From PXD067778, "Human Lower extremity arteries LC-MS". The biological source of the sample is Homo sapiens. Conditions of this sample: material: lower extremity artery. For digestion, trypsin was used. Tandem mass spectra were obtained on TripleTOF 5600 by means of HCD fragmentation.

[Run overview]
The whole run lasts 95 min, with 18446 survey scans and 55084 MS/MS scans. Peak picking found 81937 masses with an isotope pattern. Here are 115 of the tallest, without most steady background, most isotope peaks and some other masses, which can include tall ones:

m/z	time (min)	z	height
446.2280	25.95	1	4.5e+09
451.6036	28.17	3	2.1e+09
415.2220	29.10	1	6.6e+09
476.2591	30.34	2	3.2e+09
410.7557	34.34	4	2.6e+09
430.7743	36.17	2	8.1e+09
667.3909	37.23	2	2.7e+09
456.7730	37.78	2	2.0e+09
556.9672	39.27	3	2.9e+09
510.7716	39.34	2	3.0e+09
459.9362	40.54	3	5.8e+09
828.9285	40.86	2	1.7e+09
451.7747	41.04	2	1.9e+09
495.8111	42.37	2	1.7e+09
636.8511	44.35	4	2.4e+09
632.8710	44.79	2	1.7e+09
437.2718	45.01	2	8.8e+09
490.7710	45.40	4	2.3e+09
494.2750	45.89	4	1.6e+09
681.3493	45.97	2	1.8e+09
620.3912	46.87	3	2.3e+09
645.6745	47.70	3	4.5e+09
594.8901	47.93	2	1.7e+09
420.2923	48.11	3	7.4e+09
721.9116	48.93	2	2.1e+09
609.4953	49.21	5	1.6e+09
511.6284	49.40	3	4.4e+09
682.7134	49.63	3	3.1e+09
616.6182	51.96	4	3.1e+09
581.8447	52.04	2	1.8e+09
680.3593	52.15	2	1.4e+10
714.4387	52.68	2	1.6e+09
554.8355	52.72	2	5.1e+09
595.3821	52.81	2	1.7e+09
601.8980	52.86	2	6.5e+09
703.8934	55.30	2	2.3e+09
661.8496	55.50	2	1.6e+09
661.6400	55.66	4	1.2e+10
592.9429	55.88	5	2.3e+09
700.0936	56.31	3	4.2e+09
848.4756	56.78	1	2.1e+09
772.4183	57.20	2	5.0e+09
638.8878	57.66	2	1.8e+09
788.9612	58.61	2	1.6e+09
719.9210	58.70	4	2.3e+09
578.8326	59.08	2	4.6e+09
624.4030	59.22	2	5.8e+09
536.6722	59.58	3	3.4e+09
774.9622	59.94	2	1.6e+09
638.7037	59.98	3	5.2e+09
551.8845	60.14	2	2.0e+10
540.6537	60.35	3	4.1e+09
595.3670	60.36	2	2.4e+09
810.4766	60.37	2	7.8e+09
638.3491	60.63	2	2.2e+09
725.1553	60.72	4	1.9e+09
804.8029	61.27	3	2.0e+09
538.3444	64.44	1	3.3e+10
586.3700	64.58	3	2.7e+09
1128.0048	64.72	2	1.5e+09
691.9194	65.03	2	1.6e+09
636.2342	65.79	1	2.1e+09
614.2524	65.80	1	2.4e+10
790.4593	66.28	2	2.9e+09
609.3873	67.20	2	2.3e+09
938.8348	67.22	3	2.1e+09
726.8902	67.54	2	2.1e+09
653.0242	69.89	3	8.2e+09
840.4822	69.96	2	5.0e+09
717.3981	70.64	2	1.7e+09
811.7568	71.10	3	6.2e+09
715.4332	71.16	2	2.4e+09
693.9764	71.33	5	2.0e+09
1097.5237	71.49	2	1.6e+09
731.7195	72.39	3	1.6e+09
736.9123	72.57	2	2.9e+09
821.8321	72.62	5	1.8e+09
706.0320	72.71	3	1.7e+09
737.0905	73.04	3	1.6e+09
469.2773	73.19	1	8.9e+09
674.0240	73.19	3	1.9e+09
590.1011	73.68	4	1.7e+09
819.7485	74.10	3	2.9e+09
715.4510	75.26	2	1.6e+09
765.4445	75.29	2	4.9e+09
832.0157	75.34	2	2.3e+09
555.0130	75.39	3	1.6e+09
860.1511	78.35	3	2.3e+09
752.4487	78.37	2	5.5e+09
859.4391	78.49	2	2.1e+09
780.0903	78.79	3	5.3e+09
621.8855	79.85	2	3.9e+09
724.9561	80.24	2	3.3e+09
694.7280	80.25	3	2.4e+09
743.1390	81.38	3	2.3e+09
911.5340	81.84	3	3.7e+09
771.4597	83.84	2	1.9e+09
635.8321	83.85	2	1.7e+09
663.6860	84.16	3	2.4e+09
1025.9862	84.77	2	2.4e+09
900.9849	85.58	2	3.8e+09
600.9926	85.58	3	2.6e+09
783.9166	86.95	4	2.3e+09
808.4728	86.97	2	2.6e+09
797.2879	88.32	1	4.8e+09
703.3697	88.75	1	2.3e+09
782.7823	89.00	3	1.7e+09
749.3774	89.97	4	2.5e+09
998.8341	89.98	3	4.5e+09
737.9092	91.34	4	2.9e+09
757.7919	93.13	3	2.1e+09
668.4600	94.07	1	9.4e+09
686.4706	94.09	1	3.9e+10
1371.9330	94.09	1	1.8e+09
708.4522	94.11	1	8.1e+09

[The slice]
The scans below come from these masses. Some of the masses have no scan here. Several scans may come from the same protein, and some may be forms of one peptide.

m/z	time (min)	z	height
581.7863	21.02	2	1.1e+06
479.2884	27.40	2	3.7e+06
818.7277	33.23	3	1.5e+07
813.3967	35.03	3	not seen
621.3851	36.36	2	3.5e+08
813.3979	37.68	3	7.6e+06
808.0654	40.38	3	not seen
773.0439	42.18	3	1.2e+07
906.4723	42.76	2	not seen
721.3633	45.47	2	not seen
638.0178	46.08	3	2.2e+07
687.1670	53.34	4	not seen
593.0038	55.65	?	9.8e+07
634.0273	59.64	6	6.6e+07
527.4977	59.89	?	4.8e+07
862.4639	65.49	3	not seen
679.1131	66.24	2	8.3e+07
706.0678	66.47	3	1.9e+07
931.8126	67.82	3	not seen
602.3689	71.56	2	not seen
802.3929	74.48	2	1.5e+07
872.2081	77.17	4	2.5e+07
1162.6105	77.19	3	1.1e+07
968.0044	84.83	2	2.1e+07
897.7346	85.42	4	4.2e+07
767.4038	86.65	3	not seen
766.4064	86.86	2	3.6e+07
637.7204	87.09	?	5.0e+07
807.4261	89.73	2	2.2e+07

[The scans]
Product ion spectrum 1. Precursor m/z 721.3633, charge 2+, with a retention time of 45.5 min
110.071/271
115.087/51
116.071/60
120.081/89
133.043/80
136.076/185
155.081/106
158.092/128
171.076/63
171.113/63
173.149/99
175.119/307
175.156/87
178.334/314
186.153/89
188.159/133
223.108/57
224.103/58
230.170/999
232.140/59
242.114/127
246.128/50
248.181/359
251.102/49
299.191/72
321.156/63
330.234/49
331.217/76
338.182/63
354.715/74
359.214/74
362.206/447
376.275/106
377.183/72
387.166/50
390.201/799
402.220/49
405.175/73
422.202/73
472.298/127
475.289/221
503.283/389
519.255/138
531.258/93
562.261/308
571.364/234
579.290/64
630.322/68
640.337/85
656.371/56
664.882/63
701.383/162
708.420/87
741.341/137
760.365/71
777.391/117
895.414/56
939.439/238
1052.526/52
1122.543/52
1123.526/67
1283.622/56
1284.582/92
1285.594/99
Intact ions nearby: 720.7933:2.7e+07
Sequence: (tmt)-GDEVFTTTEGR selected as M+1 - 80%
Protein: Myosin-binding protein C, fast-type (MYBPC2, Q14324), if the peptide is right
Peak identities: 120.081 immonium F; 158.092 y1-NH3; 175.119 y1; 230.170 whole tag; 232.140 y2; 402.220 b2; 531.258 b3; 630.322 b4; 777.391 b5

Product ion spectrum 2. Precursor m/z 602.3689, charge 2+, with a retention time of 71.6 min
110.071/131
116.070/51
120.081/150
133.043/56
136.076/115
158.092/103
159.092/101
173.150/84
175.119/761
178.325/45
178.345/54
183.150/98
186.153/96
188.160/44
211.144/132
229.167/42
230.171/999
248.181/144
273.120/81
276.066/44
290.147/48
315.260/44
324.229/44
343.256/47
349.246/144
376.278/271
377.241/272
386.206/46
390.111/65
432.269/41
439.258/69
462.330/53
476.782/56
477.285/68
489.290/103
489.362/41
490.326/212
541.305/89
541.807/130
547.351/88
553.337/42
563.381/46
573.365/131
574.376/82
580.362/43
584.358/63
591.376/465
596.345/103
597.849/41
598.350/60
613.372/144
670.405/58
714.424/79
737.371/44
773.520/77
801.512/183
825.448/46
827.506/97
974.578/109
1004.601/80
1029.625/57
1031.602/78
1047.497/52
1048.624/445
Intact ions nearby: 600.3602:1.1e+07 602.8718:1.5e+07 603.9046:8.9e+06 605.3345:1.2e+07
Sequence: (tmt)-FLTPLIDR - 99%
Protein: Myosin-binding protein C, fast-type (MYBPC2, Q14324)
Peak identities: 120.081 immonium F; 158.092 y1-NH3; 175.119 y1; 183.150 int(PL-CO); 211.144 int(PL); 230.171 whole tag; 273.120 y2-NH3; 290.147 y2; 324.229 int(PLI); 349.246 a1; 377.241 b1; 386.206 y3-NH3; 439.258 int(PLID); 462.330 a2; 490.326 b2; 563.381 a3; 573.365 b3-H2O; 591.376 b3; 596.345 y5-NH3; 613.372 y5; 714.424 y6; 773.520 a5; 801.512 b5; 827.506 y7; 1029.625 b7

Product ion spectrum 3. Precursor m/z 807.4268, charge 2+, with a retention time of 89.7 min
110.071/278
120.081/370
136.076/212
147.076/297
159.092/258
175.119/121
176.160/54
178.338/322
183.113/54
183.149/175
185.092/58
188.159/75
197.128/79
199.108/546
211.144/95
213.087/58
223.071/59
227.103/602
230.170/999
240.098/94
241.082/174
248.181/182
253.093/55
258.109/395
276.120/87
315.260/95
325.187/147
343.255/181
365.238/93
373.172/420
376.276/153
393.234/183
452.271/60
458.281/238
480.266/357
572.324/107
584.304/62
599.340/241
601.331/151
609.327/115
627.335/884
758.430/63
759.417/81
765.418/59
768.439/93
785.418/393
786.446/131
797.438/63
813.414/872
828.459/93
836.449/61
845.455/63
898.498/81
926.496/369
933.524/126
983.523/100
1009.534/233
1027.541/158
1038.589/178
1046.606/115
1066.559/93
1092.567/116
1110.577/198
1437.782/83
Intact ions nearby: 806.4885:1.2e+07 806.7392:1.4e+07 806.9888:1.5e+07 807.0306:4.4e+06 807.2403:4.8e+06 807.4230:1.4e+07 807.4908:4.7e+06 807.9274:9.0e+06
Sequence: (tmt)-YSFWLTTIPEQ - 99%
Protein: Collagen alpha-2(IV) chain (COL4A2, P08572)
Peak identities: 120.081 immonium F; 136.076 immonium Y; 147.076 y1; 159.092 immonium W; 183.149 int(IP-CO); 199.108 int(PE-CO); 211.144 int(IP); 227.103 int(PE); 230.170 whole tag; 258.109 y2-H2O; 276.120 y2; 365.238 a1; 373.172 y3; 393.234 b1; 452.271 a2; 480.266 b2; 599.340 a3; 609.327 b3-H2O; 627.335 b3; 785.418 a4; 813.414 b4; 898.498 a5; 926.496 b5; 1009.534 b6-H2O; 1027.541 b6; 1110.577 b7-H2O

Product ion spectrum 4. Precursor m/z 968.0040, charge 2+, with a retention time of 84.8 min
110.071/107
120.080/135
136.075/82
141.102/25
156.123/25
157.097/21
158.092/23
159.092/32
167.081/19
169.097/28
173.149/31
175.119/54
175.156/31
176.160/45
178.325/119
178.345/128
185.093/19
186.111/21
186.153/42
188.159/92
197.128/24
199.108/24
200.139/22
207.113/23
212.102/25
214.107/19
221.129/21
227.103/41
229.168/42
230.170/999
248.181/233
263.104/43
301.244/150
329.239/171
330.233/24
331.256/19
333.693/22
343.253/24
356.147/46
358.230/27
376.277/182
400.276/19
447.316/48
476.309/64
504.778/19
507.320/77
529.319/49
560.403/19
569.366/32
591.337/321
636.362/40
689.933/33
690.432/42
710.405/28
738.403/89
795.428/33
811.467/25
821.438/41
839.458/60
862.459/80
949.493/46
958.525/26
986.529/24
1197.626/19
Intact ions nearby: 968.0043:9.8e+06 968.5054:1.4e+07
Sequence: (tmt)-VFDFTFSPEEMK(tmt) - 99%
Protein: Aldo-keto reductase family 1 member A1 (AKR1A1, P14550)
Peak identities: 120.080 immonium F; 230.170 whole tag; 301.244 a1; 329.239 b1; 356.147 int(PEE); 376.277 y1; 476.309 b2; 507.320 y2; 591.337 b3; 636.362 y3; 738.403 b4; 821.438 b5-H2O; 839.458 b5; 862.459 y5; 949.493 y6; 958.525 a6; 986.529 b6; 1197.626 y8

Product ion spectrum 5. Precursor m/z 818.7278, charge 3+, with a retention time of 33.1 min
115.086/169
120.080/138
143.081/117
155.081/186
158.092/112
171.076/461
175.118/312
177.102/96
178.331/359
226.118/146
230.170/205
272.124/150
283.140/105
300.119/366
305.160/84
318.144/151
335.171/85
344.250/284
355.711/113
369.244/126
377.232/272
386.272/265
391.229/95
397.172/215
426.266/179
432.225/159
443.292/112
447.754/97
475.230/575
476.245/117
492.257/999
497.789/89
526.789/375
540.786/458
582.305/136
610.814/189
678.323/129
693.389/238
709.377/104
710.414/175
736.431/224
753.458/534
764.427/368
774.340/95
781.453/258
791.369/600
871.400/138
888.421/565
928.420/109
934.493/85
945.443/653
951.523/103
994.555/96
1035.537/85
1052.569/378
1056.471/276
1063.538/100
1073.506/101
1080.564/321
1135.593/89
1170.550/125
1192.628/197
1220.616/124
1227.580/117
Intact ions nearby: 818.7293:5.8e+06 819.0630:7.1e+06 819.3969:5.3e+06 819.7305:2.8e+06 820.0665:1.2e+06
Sequence: (tmt)-RGPP(ox)GAP(ox)GEM(ox)GPQGPP(ox)GEP(ox)GFR - 70%
Protein: Collagen alpha-2(IV) chain (COL4A2, P08572), if the peptide is right
Peak identities: 120.080 immonium F; 143.081 int(P(ox)G-CO); 155.081 int(GP); 158.092 y1-NH3; 171.076 int(P(ox)G); 175.118 y1; 226.118 int(PQ); 230.170 whole tag; 283.140 int(GPQ); 300.119 int(P(ox)GE); 305.160 y2-NH3; 318.144 int(P(ox)GF); 355.711 b5++; 386.272 b1; 391.229 b6++; 397.172 int(PP(ox)GE); 426.266 b2-NH3; 443.292 b2; 447.754 b7++; 475.230 y4-NH3; 492.257 y4; 540.786 b9++; 678.323 y6; 693.389 b5-NH3; 710.414 b5; 753.458 a6; 764.427 b6-NH3; 774.340 y7-NH3; 781.453 b6; 791.369 y7; 871.400 y8-NH3; 888.421 y8; 928.420 y9-NH3; 934.493 b8-NH3; 945.443 y9; 951.523 b8; 1052.569 a9; 1056.471 y10-NH3; 1063.538 b9-NH3; 1073.506 y10; 1080.564 b9; 1170.550 y11; 1220.616 b11-CH4SO; 1227.580 p++

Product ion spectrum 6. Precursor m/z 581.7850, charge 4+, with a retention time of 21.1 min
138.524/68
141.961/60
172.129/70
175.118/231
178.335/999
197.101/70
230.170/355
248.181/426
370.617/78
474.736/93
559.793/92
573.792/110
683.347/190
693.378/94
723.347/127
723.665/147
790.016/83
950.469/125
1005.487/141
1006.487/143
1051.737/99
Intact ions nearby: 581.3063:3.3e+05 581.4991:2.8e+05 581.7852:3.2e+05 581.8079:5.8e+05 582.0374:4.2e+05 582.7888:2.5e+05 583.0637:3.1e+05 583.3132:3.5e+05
Sequence: not identified

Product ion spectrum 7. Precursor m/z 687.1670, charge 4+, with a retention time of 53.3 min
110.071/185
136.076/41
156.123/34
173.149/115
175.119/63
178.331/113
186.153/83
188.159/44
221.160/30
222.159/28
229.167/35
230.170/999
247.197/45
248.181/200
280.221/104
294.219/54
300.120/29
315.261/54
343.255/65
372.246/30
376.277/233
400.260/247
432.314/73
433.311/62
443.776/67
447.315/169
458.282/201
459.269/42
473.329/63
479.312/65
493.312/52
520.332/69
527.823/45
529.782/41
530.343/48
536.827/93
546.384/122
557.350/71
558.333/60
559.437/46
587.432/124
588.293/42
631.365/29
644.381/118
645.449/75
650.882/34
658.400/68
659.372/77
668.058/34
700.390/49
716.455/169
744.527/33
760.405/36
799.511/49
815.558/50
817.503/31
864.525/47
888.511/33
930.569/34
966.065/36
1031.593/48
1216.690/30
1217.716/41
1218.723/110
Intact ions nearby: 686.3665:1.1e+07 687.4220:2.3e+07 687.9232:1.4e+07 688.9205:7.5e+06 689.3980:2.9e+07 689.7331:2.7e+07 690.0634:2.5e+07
Sequence: (tmt)-K(tmt)PDSVSVETGK(tmt)DAVVVAK(tmt) - 99%
Protein: Myosin-binding protein C, fast-type (MYBPC2, Q14324)
Peak identities: 230.170 whole tag; 294.219 b1++; 300.120 int(PDS); 376.277 y1; 400.260 b3++; 443.776 b4++; 447.315 y2; 493.312 b5++; 527.823 b6-H2O++; 536.827 b6++; 546.384 y3; 559.437 a1; 587.432 b1; 631.365 int(TGK(tmt)D); 644.381 b12+++; 645.449 y4; 650.882 b8++; 668.058 b13+++; 744.527 y5; 799.511 b3; 815.558 y6; 966.065 b12++; 1031.593 y16++
Likely interfering peptide: (tmt)-IDVTPVGSK(tmt) (2+, m/z 687.42): 458.282 b2; 520.332 y3; 557.350 b3; 658.400 b4; 716.455 y5; 817.503 y6

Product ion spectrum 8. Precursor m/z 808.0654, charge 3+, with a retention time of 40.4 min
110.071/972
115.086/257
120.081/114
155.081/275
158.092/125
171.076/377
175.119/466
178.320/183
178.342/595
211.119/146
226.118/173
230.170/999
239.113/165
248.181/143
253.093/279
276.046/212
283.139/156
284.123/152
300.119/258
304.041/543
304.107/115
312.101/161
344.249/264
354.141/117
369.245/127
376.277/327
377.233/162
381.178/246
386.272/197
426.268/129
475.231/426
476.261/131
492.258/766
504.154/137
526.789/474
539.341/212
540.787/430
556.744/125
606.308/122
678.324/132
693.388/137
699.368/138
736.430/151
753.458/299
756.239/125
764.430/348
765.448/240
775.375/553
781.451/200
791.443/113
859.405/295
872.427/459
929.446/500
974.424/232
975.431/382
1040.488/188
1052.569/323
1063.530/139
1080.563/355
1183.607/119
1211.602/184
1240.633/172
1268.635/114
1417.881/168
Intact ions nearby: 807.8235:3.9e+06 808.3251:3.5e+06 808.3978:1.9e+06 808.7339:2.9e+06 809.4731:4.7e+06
Sequence: (tmt)-RGPP(ox)GAP(ox)GEMGPQGPPGEP(ox)GFR - 70%
Protein: Collagen alpha-2(IV) chain (COL4A2, P08572), if the peptide is right
Peak identities: 120.081 immonium F; 158.092 y1-NH3; 175.119 y1; 230.170 whole tag; 283.139 int(GPQ); 284.123 int(PGE); 300.119 int(P(ox)GE); 381.178 int(PPGE); 386.272 b1; 426.268 b2-NH3; 475.231 y4-NH3; 476.261 b8++; 492.258 y4; 540.787 b9++; 606.308 b10++; 678.324 y6; 693.388 b5-NH3; 753.458 a6; 764.430 b6-NH3; 775.375 y7; 781.451 b6; 872.427 y8; 929.446 y9; 1040.488 y10-NH3; 1052.569 a9; 1063.530 b9-NH3; 1080.563 b9; 1183.607 a10; 1211.602 b10; 1240.633 a11; 1268.635 b11

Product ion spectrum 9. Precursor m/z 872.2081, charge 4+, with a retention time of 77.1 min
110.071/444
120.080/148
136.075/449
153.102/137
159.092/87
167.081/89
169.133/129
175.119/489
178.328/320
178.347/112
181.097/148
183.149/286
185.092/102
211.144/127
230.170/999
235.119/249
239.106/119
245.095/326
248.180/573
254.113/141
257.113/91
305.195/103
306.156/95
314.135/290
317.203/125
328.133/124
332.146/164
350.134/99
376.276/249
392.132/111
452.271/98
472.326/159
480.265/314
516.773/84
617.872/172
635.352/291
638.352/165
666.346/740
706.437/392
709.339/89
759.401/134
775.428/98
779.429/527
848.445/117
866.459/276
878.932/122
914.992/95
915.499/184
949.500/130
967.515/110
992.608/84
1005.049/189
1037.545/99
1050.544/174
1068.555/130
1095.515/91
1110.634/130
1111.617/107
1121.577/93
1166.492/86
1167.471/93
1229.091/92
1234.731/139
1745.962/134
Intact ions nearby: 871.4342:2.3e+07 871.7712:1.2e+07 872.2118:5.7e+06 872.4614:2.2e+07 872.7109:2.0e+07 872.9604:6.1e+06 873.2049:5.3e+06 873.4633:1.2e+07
Sequence: (tmt)-SYWLSTTAPLPM(ox)M(ox)PVAEDEIK(tmt)PYISR - 98%
Protein: Collagen alpha-2(IV) chain (COL4A2, P08572)
Peak identities: 136.075 immonium Y; 159.092 immonium W; 175.119 y1; 230.170 whole tag; 317.203 b1; 392.132 int(PM(ox)M(ox)); 452.271 a2; 480.265 b2; 617.872 y8++; 635.352 y5; 638.352 a3; 666.346 b3; 775.428 y11++; 779.429 b4; 848.445 b5-H2O; 866.459 b5; 949.500 b6-H2O; 967.515 b6; 992.608 y6; 1050.544 b7-H2O; 1068.555 b7; 1121.577 b8-H2O; 1234.731 y8; 1745.962 y13

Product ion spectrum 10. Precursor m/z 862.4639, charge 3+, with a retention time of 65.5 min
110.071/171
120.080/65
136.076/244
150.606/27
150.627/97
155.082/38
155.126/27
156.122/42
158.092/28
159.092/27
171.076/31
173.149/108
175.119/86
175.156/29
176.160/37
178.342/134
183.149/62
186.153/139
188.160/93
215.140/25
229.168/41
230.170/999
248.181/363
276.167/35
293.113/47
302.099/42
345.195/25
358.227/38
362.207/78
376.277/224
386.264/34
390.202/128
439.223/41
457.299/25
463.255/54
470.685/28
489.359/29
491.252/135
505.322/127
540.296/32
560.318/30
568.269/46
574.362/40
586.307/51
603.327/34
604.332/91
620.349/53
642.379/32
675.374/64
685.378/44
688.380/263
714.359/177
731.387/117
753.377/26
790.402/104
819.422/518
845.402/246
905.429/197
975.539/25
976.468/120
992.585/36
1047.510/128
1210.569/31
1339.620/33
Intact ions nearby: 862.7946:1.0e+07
Sequence: (tmt)-C(cam)TLADDAAYEVAVK(tmt)DEK(tmt) - 99%
Protein: Myosin-binding protein C, fast-type (MYBPC2, Q14324)
Peak identities: 136.076 immonium Y; 230.170 whole tag; 302.099 int(ADD); 362.207 a1; 376.277 y1; 390.202 b1; 463.255 a2; 491.252 b2; 505.322 y2; 574.362 y6++; 603.327 y3-NH3; 604.332 b3; 620.349 y3; 675.374 b4; 790.402 b5; 905.429 b6; 976.468 b7; 1047.510 b8; 1210.569 b9; 1339.620 b10

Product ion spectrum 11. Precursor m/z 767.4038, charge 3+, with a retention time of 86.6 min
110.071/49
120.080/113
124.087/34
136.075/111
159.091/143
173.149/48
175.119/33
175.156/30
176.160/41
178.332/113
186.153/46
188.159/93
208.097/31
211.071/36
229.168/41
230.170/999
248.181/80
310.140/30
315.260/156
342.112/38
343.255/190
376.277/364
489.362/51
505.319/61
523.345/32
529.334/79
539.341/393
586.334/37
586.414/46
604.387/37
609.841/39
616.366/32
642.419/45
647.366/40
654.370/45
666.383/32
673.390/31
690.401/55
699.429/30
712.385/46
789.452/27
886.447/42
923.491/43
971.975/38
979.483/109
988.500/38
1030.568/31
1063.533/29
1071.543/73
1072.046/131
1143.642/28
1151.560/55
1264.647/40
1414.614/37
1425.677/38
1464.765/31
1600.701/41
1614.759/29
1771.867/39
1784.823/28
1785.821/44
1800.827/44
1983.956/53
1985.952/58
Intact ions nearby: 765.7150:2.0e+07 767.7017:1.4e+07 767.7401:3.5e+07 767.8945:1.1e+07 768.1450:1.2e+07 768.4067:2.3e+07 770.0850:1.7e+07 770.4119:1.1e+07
Sequence: (tmt)-LWSGYSLLYFEGQEK(tmt) with a sodium ion in place of a proton (+21.982 Da); the site is not settled - 90%
Protein: Collagen alpha-2(IV) chain (COL4A2, P08572)
Peak identities: 120.080 immonium F; 136.075 immonium Y; 159.091 immonium W; 230.170 whole tag; 315.260 a1; 343.255 b1; 376.277 y1; 505.319 y2; 529.334 b2; 616.366 b3; 673.390 b4; 690.401 y4; 886.447 y13++; 923.491 b6; 979.483 y14++; 988.500 y6; 1151.560 y7; 1264.647 y8; 1464.765 y10; 1771.867 y13

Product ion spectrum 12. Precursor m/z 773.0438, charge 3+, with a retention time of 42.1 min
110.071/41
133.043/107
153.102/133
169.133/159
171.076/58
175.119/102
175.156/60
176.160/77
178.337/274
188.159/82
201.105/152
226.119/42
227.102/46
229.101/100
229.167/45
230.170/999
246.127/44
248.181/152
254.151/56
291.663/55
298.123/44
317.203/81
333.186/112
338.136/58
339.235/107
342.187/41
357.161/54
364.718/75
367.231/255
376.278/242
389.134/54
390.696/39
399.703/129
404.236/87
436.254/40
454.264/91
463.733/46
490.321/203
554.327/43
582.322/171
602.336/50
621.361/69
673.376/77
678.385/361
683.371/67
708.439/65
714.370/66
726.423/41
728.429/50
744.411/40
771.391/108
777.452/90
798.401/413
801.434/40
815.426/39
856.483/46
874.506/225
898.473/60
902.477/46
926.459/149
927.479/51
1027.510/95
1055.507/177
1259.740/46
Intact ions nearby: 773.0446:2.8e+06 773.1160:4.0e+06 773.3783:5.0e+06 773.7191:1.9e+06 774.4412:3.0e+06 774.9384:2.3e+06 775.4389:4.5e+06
Sequence: (tmt)-HSQTDQEPMC(cam)PVGMNK(tmt) - 99%
Protein: Collagen alpha-2(IV) chain (COL4A2, P08572)
Peak identities: 110.071 immonium H; 133.043 immonium C(cam); 201.105 int(PM-CO); 227.102 int(EP); 229.101 int(PM); 230.170 whole tag; 254.151 int(PVG); 291.663 b3++; 333.186 b4-H2O++; 339.235 a1; 342.187 b4++; 357.161 int(C(cam)PV); 367.231 b1; 376.278 y1; 389.134 int(PMC(cam)); 390.696 b5-H2O++; 399.703 b5++; 436.254 b2-H2O; 454.264 b2; 463.733 b6++; 490.321 y2; 554.327 a3; 582.322 b3; 621.361 y3; 678.385 y4; 683.371 b4; 777.452 y5; 798.401 b5; 874.506 y6; 926.459 b6; 1027.510 a7; 1055.507 b7

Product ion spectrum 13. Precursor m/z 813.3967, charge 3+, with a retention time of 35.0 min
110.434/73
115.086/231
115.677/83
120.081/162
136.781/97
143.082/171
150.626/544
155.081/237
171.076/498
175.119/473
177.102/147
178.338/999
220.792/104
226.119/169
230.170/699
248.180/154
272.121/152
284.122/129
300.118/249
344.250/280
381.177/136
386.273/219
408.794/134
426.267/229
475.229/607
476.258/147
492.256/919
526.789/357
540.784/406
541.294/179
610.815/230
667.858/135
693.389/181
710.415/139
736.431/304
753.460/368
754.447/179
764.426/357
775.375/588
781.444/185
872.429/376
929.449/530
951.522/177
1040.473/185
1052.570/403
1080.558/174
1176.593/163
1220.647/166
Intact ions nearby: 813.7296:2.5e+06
Sequence: (tmt)-RGPP(ox)GAP(ox)GEM(ox)GPQGPPGEP(ox)GFR - 30%; else (tmt)-RGPP(ox)GAP(ox)GEMGP(ox)QGPPGEP(ox)GFR - 10%
Protein: Collagen alpha-2(IV) chain (COL4A2, P08572), if the peptide is right
Peak identities for the leading candidate: 120.081 immonium F; 143.082 int(P(ox)G-CO); 155.081 int(GP); 171.076 int(P(ox)G); 175.119 y1; 226.119 int(PQ); 230.170 whole tag; 284.122 int(PGE); 300.118 int(P(ox)GE); 381.177 int(PPGE); 386.273 b1; 426.267 b2-NH3; 475.229 y4-NH3; 476.258 b8++; 492.256 y4; 540.784 b9++; 693.389 b5-NH3; 710.415 b5; 753.460 a6; 764.426 b6-NH3; 775.375 y7; 781.444 b6; 872.429 y8; 929.449 y9; 951.522 b8; 1040.473 y10-NH3; 1052.570 a9; 1080.558 b9

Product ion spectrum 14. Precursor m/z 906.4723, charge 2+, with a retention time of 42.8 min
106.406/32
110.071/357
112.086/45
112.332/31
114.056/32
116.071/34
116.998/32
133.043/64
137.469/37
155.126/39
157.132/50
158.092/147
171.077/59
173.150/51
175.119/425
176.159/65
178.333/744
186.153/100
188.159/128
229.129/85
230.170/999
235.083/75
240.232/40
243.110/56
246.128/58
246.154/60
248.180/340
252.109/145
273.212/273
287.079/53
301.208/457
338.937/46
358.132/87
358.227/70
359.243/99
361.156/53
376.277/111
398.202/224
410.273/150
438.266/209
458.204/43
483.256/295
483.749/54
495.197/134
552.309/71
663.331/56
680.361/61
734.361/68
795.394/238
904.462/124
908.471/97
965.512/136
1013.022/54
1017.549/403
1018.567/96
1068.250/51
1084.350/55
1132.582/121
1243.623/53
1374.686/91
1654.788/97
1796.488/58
Sequence: (tmt)-AHNQDLGLAGSC(cam)LAR - 99%
Protein: Collagen alpha-2(IV) chain (COL4A2, P08572)
Peak identities: 110.071 immonium H; 112.086 immonium R-NH3; 133.043 immonium C(cam); 158.092 y1-NH3; 175.119 y1; 229.129 y2-NH3; 230.170 whole tag; 243.110 int(NQ); 246.154 y2; 252.109 int(HN); 273.212 a1; 301.208 b1; 359.243 y3; 361.156 int(SC(cam)L); 410.273 a2; 438.266 b2; 483.256 b7++; 495.197 int(HNQD); 552.309 b3; 663.331 y6; 680.361 b4; 734.361 y7; 795.394 b5; 904.462 y9; 908.471 b6; 965.512 b7; 1017.549 y10; 1132.582 y11; 1243.623 y12-NH3; 1374.686 y13

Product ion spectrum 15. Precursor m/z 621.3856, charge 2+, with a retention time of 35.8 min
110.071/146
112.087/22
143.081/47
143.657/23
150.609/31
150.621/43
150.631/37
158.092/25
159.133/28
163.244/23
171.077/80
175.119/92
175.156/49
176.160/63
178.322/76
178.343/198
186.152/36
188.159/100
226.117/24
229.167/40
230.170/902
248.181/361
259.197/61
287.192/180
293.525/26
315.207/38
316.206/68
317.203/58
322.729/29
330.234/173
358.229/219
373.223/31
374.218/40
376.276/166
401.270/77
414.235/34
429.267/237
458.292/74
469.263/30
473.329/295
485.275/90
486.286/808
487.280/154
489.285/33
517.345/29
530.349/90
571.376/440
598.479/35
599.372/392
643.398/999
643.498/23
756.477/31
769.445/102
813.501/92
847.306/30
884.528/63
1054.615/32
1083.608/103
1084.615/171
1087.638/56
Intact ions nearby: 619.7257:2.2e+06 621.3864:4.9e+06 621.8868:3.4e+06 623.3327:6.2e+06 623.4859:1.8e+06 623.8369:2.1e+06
Sequence: (tmt)-GAPGVTGPK(tmt) - 98%
Protein: Collagen alpha-2(IV) chain (COL4A2, P08572)
Peak identities: 230.170 whole tag; 259.197 a1; 287.192 b1; 316.206 y4++; 330.234 a2; 358.229 b2; 376.276 y1; 473.329 y2; 530.349 y3; 769.445 b7; 884.528 y7

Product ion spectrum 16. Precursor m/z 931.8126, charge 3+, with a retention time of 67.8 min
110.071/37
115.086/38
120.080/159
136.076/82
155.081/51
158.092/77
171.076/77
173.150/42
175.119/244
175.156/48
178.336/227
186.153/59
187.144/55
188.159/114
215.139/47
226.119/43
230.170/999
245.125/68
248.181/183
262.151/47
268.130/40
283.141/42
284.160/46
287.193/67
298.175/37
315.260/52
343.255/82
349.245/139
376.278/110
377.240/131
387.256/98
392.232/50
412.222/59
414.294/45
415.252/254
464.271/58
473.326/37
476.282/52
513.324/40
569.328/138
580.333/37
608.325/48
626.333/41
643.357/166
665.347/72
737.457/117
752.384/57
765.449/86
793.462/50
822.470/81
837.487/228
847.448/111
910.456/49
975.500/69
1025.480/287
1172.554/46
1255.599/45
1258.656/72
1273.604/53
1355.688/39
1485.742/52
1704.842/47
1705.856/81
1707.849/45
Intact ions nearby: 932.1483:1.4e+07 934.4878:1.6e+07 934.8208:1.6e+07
Sequence: (tmt)-GQPGPVGPQGYNGPP(ox)GLQGFP(ox)GLQGR - 40%
Protein: Collagen alpha-2(IV) chain (COL4A2, P08572), if the peptide is right
Peak identities: 120.080 immonium F; 136.076 immonium Y; 158.092 y1-NH3; 175.119 y1; 230.170 whole tag; 268.130 int(GPP(ox)); 283.141 int(QPG); 284.160 int(P(ox)GL); 287.193 b1; 387.256 a2; 412.222 int(P(ox)GLQ); 415.252 b2; 569.328 b4; 626.333 y6-NH3; 643.357 y6; 737.457 a6; 765.449 b6; 822.470 b7; 847.448 y8; 975.500 y9; 1258.656 y12; 1705.856 b16

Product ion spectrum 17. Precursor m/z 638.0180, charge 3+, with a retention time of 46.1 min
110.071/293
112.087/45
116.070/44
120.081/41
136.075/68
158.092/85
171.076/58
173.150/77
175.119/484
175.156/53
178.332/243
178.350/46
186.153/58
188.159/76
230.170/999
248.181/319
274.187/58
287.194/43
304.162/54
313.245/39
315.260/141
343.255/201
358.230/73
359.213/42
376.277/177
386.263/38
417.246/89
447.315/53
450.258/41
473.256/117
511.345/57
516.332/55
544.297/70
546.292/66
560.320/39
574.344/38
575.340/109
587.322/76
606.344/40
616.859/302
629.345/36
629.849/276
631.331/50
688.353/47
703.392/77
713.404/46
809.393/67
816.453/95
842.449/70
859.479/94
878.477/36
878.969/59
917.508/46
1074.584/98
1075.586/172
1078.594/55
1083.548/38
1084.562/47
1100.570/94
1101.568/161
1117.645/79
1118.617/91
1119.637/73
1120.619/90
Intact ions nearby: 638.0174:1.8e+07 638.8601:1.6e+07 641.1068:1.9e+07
Sequence: (tmt)-QDASGQSLESFK(tmt)R selected as M+1 - 98%
Protein: Myosin-binding protein C, fast-type (MYBPC2, Q14324)
Peak identities: 112.087 immonium R-NH3; 120.081 immonium F; 158.092 y1-NH3; 175.119 y1; 230.170 whole tag; 358.230 b1; 473.256 b2; 544.297 b3; 631.331 b4; 688.353 b5; 878.477 y5-NH3; 1078.594 y7-NH3

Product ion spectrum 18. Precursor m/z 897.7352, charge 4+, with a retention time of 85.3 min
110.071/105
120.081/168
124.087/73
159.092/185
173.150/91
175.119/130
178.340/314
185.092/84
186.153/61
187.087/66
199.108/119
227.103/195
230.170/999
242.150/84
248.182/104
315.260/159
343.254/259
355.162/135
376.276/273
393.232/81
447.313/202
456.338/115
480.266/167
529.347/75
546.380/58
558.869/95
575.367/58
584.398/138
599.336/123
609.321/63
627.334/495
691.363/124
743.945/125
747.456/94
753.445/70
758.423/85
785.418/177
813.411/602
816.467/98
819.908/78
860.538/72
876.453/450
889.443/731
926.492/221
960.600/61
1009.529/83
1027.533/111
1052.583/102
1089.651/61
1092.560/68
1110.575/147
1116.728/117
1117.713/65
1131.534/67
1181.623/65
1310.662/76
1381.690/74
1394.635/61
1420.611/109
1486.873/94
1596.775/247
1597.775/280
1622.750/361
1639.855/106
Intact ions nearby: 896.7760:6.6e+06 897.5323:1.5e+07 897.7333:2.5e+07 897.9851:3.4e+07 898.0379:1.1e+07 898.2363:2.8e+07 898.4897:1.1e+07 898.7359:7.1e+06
Sequence: unidentified

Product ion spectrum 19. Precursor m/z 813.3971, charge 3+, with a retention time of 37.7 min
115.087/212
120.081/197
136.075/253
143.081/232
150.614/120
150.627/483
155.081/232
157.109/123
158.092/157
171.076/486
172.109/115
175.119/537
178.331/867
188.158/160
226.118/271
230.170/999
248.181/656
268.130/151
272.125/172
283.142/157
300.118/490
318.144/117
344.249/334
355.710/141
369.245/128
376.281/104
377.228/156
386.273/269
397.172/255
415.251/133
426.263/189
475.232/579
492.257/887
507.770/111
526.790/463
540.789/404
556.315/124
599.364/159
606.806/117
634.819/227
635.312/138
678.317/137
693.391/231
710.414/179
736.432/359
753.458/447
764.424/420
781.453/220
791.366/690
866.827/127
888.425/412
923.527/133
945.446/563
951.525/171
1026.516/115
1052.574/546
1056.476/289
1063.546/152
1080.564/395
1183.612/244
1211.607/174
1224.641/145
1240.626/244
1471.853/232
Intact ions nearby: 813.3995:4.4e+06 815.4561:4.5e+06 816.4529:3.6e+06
Sequence: (tmt)-RGPP(ox)GAP(ox)GEMGPQGPP(ox)GEP(ox)GFR - 70%
Protein: Collagen alpha-2(IV) chain (COL4A2, P08572), if the peptide is right
Peak identities: 120.081 immonium F; 143.081 int(P(ox)G-CO); 155.081 int(GP); 157.109 y1-H2O; 158.092 y1-NH3; 171.076 int(P(ox)G); 175.119 y1; 226.118 int(PQ); 230.170 whole tag; 268.130 int(GPP(ox)); 283.142 int(GPQ); 300.118 int(P(ox)GE); 318.144 int(P(ox)GF); 355.710 b5++; 386.273 b1; 397.172 int(PP(ox)GE); 426.263 b2-NH3; 475.232 y4-NH3; 492.257 y4; 540.789 b9++; 634.819 b11++; 678.317 y6; 693.391 b5-NH3; 710.414 b5; 753.458 a6; 764.424 b6-NH3; 781.453 b6; 791.366 y7; 888.425 y8; 923.527 a8; 945.446 y9; 951.525 b8; 1052.574 a9; 1056.476 y10-NH3; 1063.546 b9-NH3; 1080.564 b9; 1183.612 a10; 1211.607 b10

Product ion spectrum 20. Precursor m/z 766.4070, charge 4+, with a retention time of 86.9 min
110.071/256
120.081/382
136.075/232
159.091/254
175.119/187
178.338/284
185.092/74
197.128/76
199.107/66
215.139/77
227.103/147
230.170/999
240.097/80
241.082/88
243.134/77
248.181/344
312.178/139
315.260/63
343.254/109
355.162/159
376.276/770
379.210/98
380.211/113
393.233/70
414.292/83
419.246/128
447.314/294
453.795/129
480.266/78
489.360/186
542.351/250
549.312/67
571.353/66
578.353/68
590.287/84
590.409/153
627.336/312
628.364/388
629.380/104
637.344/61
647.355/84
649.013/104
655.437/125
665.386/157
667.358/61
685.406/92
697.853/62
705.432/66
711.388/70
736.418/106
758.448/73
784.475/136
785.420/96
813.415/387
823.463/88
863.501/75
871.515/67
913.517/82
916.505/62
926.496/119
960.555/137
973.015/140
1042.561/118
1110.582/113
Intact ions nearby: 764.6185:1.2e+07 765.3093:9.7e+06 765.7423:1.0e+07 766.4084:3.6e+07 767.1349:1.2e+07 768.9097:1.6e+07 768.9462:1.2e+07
Sequence: (tmt)-YSFWLTTIPEQSFQGSPSADTLK(tmt) selected as M+1 - 98%
Protein: Collagen alpha-2(IV) chain (COL4A2, P08572)
Peak identities: 120.081 immonium F; 136.075 immonium Y; 159.091 immonium W; 230.170 whole tag; 355.162 int(PEQ); 376.276 y1; 393.233 b1; 480.266 b2; 489.360 y2; 590.409 y3; 627.336 b3; 705.432 y4; 785.420 a4; 813.415 b4; 863.501 y6; 926.496 b5; 960.555 y7; 1110.582 b7-H2O

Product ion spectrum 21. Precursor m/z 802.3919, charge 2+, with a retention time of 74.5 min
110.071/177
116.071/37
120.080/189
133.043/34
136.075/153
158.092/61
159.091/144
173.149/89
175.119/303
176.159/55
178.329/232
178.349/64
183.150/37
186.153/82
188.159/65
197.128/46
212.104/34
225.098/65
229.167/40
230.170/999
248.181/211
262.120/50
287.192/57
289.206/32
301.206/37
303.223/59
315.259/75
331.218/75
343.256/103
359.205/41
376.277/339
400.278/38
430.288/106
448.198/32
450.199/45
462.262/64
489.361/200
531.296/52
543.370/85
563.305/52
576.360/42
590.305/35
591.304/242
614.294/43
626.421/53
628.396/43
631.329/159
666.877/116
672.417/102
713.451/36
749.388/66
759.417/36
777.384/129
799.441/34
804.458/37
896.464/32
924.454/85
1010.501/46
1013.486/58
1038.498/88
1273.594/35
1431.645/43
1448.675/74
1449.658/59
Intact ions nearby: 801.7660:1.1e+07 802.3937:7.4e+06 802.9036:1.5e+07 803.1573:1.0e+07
Sequence: (tmt)-TMEWFNVYER - 99%
Protein: Myosin-binding protein C, fast-type (MYBPC2, Q14324)
Peak identities: 120.080 immonium F; 136.075 immonium Y; 158.092 y1-NH3; 159.091 immonium W; 175.119 y1; 230.170 whole tag; 303.223 a1; 331.218 b1; 448.198 int(WFN); 450.199 y3-NH3; 462.262 b2; 563.305 a3; 591.304 b3; 749.388 a4; 777.384 b4; 896.464 a5; 924.454 b5; 1010.501 a6; 1013.486 y7; 1038.498 b6

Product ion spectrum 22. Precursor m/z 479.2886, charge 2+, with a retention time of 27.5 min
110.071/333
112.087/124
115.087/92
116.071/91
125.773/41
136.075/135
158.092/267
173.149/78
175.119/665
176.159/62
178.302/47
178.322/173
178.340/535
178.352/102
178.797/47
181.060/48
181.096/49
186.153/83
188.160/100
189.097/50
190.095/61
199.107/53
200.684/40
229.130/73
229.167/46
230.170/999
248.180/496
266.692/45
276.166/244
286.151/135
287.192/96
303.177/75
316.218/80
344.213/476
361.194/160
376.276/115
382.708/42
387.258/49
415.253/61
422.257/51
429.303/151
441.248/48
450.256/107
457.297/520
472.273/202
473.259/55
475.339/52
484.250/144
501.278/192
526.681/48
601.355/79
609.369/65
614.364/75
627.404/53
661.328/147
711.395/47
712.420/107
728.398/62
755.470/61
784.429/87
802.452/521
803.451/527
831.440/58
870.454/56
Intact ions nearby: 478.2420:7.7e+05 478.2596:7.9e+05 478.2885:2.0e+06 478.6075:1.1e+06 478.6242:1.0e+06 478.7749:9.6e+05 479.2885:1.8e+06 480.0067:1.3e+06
Sequence: (tmt)-NLPTGAR - 95%
Protein: Myosin-binding protein C, fast-type (MYBPC2, Q14324)
Peak identities: 112.087 immonium R-NH3; 158.092 y1-NH3; 175.119 y1; 229.130 y2-NH3; 230.170 whole tag; 286.151 y3-NH3; 303.177 y3; 316.218 a1; 344.213 b1; 429.303 a2; 457.297 b2; 484.250 y5-NH3; 501.278 y5; 614.364 y6; 712.420 b5

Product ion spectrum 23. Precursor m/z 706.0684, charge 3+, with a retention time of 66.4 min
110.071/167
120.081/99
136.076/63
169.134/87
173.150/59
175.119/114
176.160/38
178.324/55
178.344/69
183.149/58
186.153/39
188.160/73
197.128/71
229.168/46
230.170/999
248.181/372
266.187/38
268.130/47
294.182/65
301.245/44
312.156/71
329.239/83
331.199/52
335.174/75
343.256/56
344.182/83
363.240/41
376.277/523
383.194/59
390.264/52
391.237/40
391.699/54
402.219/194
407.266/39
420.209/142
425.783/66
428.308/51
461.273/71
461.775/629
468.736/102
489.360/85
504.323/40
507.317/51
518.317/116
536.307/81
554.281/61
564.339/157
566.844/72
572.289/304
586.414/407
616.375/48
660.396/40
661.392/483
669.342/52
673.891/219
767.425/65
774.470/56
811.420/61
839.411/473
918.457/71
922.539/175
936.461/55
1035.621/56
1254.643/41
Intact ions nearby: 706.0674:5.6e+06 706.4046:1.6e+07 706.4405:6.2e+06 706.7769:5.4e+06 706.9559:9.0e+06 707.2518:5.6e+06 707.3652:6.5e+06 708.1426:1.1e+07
Sequence: (tmt)-GDP(ox)GPP(ox)GPPPVILPGMK(tmt) - 75%
Protein: Collagen alpha-2(IV) chain (COL4A2, P08572), if the peptide is right
Peak identities: 230.170 whole tag; 268.130 int(P(ox)GP); 294.182 int(PPV); 331.199 y4++; 376.277 y1; 391.237 int(PPPV); 402.219 b2; 407.266 int(PPVI); 507.317 y2; 554.281 b4-H2O; 564.339 y3; 572.289 b4; 661.392 y4; 669.342 b5; 774.470 y5; 811.420 a7; 839.411 b7; 918.457 b8-H2O; 936.461 b8

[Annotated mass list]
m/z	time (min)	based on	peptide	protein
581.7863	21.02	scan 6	not assigned	-
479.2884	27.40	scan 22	(tmt)-NLPTGAR	MYBPC2
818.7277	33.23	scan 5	(tmt)-RGPP(ox)GAP(ox)GEM(ox)GPQGPP(ox)GEP(ox)GFR (uncertain)	COL4A2, if the peptide is right
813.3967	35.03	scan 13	(tmt)-RGPP(ox)GAP(ox)GEM(ox)GPQGPPGEP(ox)GFR (only a guess)	COL4A2, if the peptide is right
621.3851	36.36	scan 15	(tmt)-GAPGVTGPK(tmt)	COL4A2
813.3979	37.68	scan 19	(tmt)-RGPP(ox)GAP(ox)GEMGPQGPP(ox)GEP(ox)GFR (uncertain)	COL4A2, if the peptide is right
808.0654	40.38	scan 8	(tmt)-RGPP(ox)GAP(ox)GEMGPQGPPGEP(ox)GFR (uncertain)	COL4A2, if the peptide is right
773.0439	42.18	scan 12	(tmt)-HSQTDQEPMC(cam)PVGMNK(tmt)	COL4A2
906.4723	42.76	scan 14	(tmt)-AHNQDLGLAGSC(cam)LAR	COL4A2
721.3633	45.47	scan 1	(tmt)-GDEVFTTTEGR selected as M+1 (uncertain)	MYBPC2, if the peptide is right
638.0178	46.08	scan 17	(tmt)-QDASGQSLESFK(tmt)R selected as M+1	MYBPC2
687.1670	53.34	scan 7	(tmt)-K(tmt)PDSVSVETGK(tmt)DAVVVAK(tmt)	MYBPC2
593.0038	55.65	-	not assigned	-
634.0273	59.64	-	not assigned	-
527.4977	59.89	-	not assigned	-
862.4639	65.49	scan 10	(tmt)-C(cam)TLADDAAYEVAVK(tmt)DEK(tmt)	MYBPC2
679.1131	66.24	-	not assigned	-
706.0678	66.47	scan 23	(tmt)-GDP(ox)GPP(ox)GPPPVILPGMK(tmt) (uncertain)	COL4A2, if the peptide is right
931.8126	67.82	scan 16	(tmt)-GQPGPVGPQGYNGPP(ox)GLQGFP(ox)GLQGR (only a guess)	COL4A2, if the peptide is right
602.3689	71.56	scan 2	(tmt)-FLTPLIDR	MYBPC2
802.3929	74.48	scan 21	(tmt)-TMEWFNVYER	MYBPC2
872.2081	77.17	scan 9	(tmt)-SYWLSTTAPLPM(ox)M(ox)PVAEDEIK(tmt)PYISR	COL4A2
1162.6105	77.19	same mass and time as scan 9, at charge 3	(tmt)-SYWLSTTAPLPM(ox)M(ox)PVAEDEIK(tmt)PYISR	COL4A2
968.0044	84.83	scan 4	(tmt)-VFDFTFSPEEMK(tmt)	AKR1A1
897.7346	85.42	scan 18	not assigned	-
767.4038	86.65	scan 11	(tmt)-LWSGYSLLYFEGQEK(tmt) with a sodium ion in place of a proton (+21.982 Da); the site is not settled	COL4A2
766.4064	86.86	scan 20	(tmt)-YSFWLTTIPEQSFQGSPSADTLK(tmt) selected as M+1	COL4A2
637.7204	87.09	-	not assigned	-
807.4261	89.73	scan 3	(tmt)-YSFWLTTIPEQ	COL4A2

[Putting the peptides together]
- Scans 2, 7, 10, 17, 21 and 22: 6 peptides of Myosin-binding protein C, fast-type (MYBPC2, Q14324). These scans cover residues 57-74, 158-170, 318-334, 800-806, 976-985 and 1050-1057 of its 1141 residues. Scan 1 may belong here too.
- Scans 3, 9, 11, 12, 14, 15 and 20: 7 peptides of Collagen alpha-2(IV) chain (COL4A2, P08572). These scans cover residues 94-102, 1495-1540, 1564-1589 and 1672-1694 of its 1712 residues. Scans 5, 8, 13, 16, 19 and 23 may belong here too.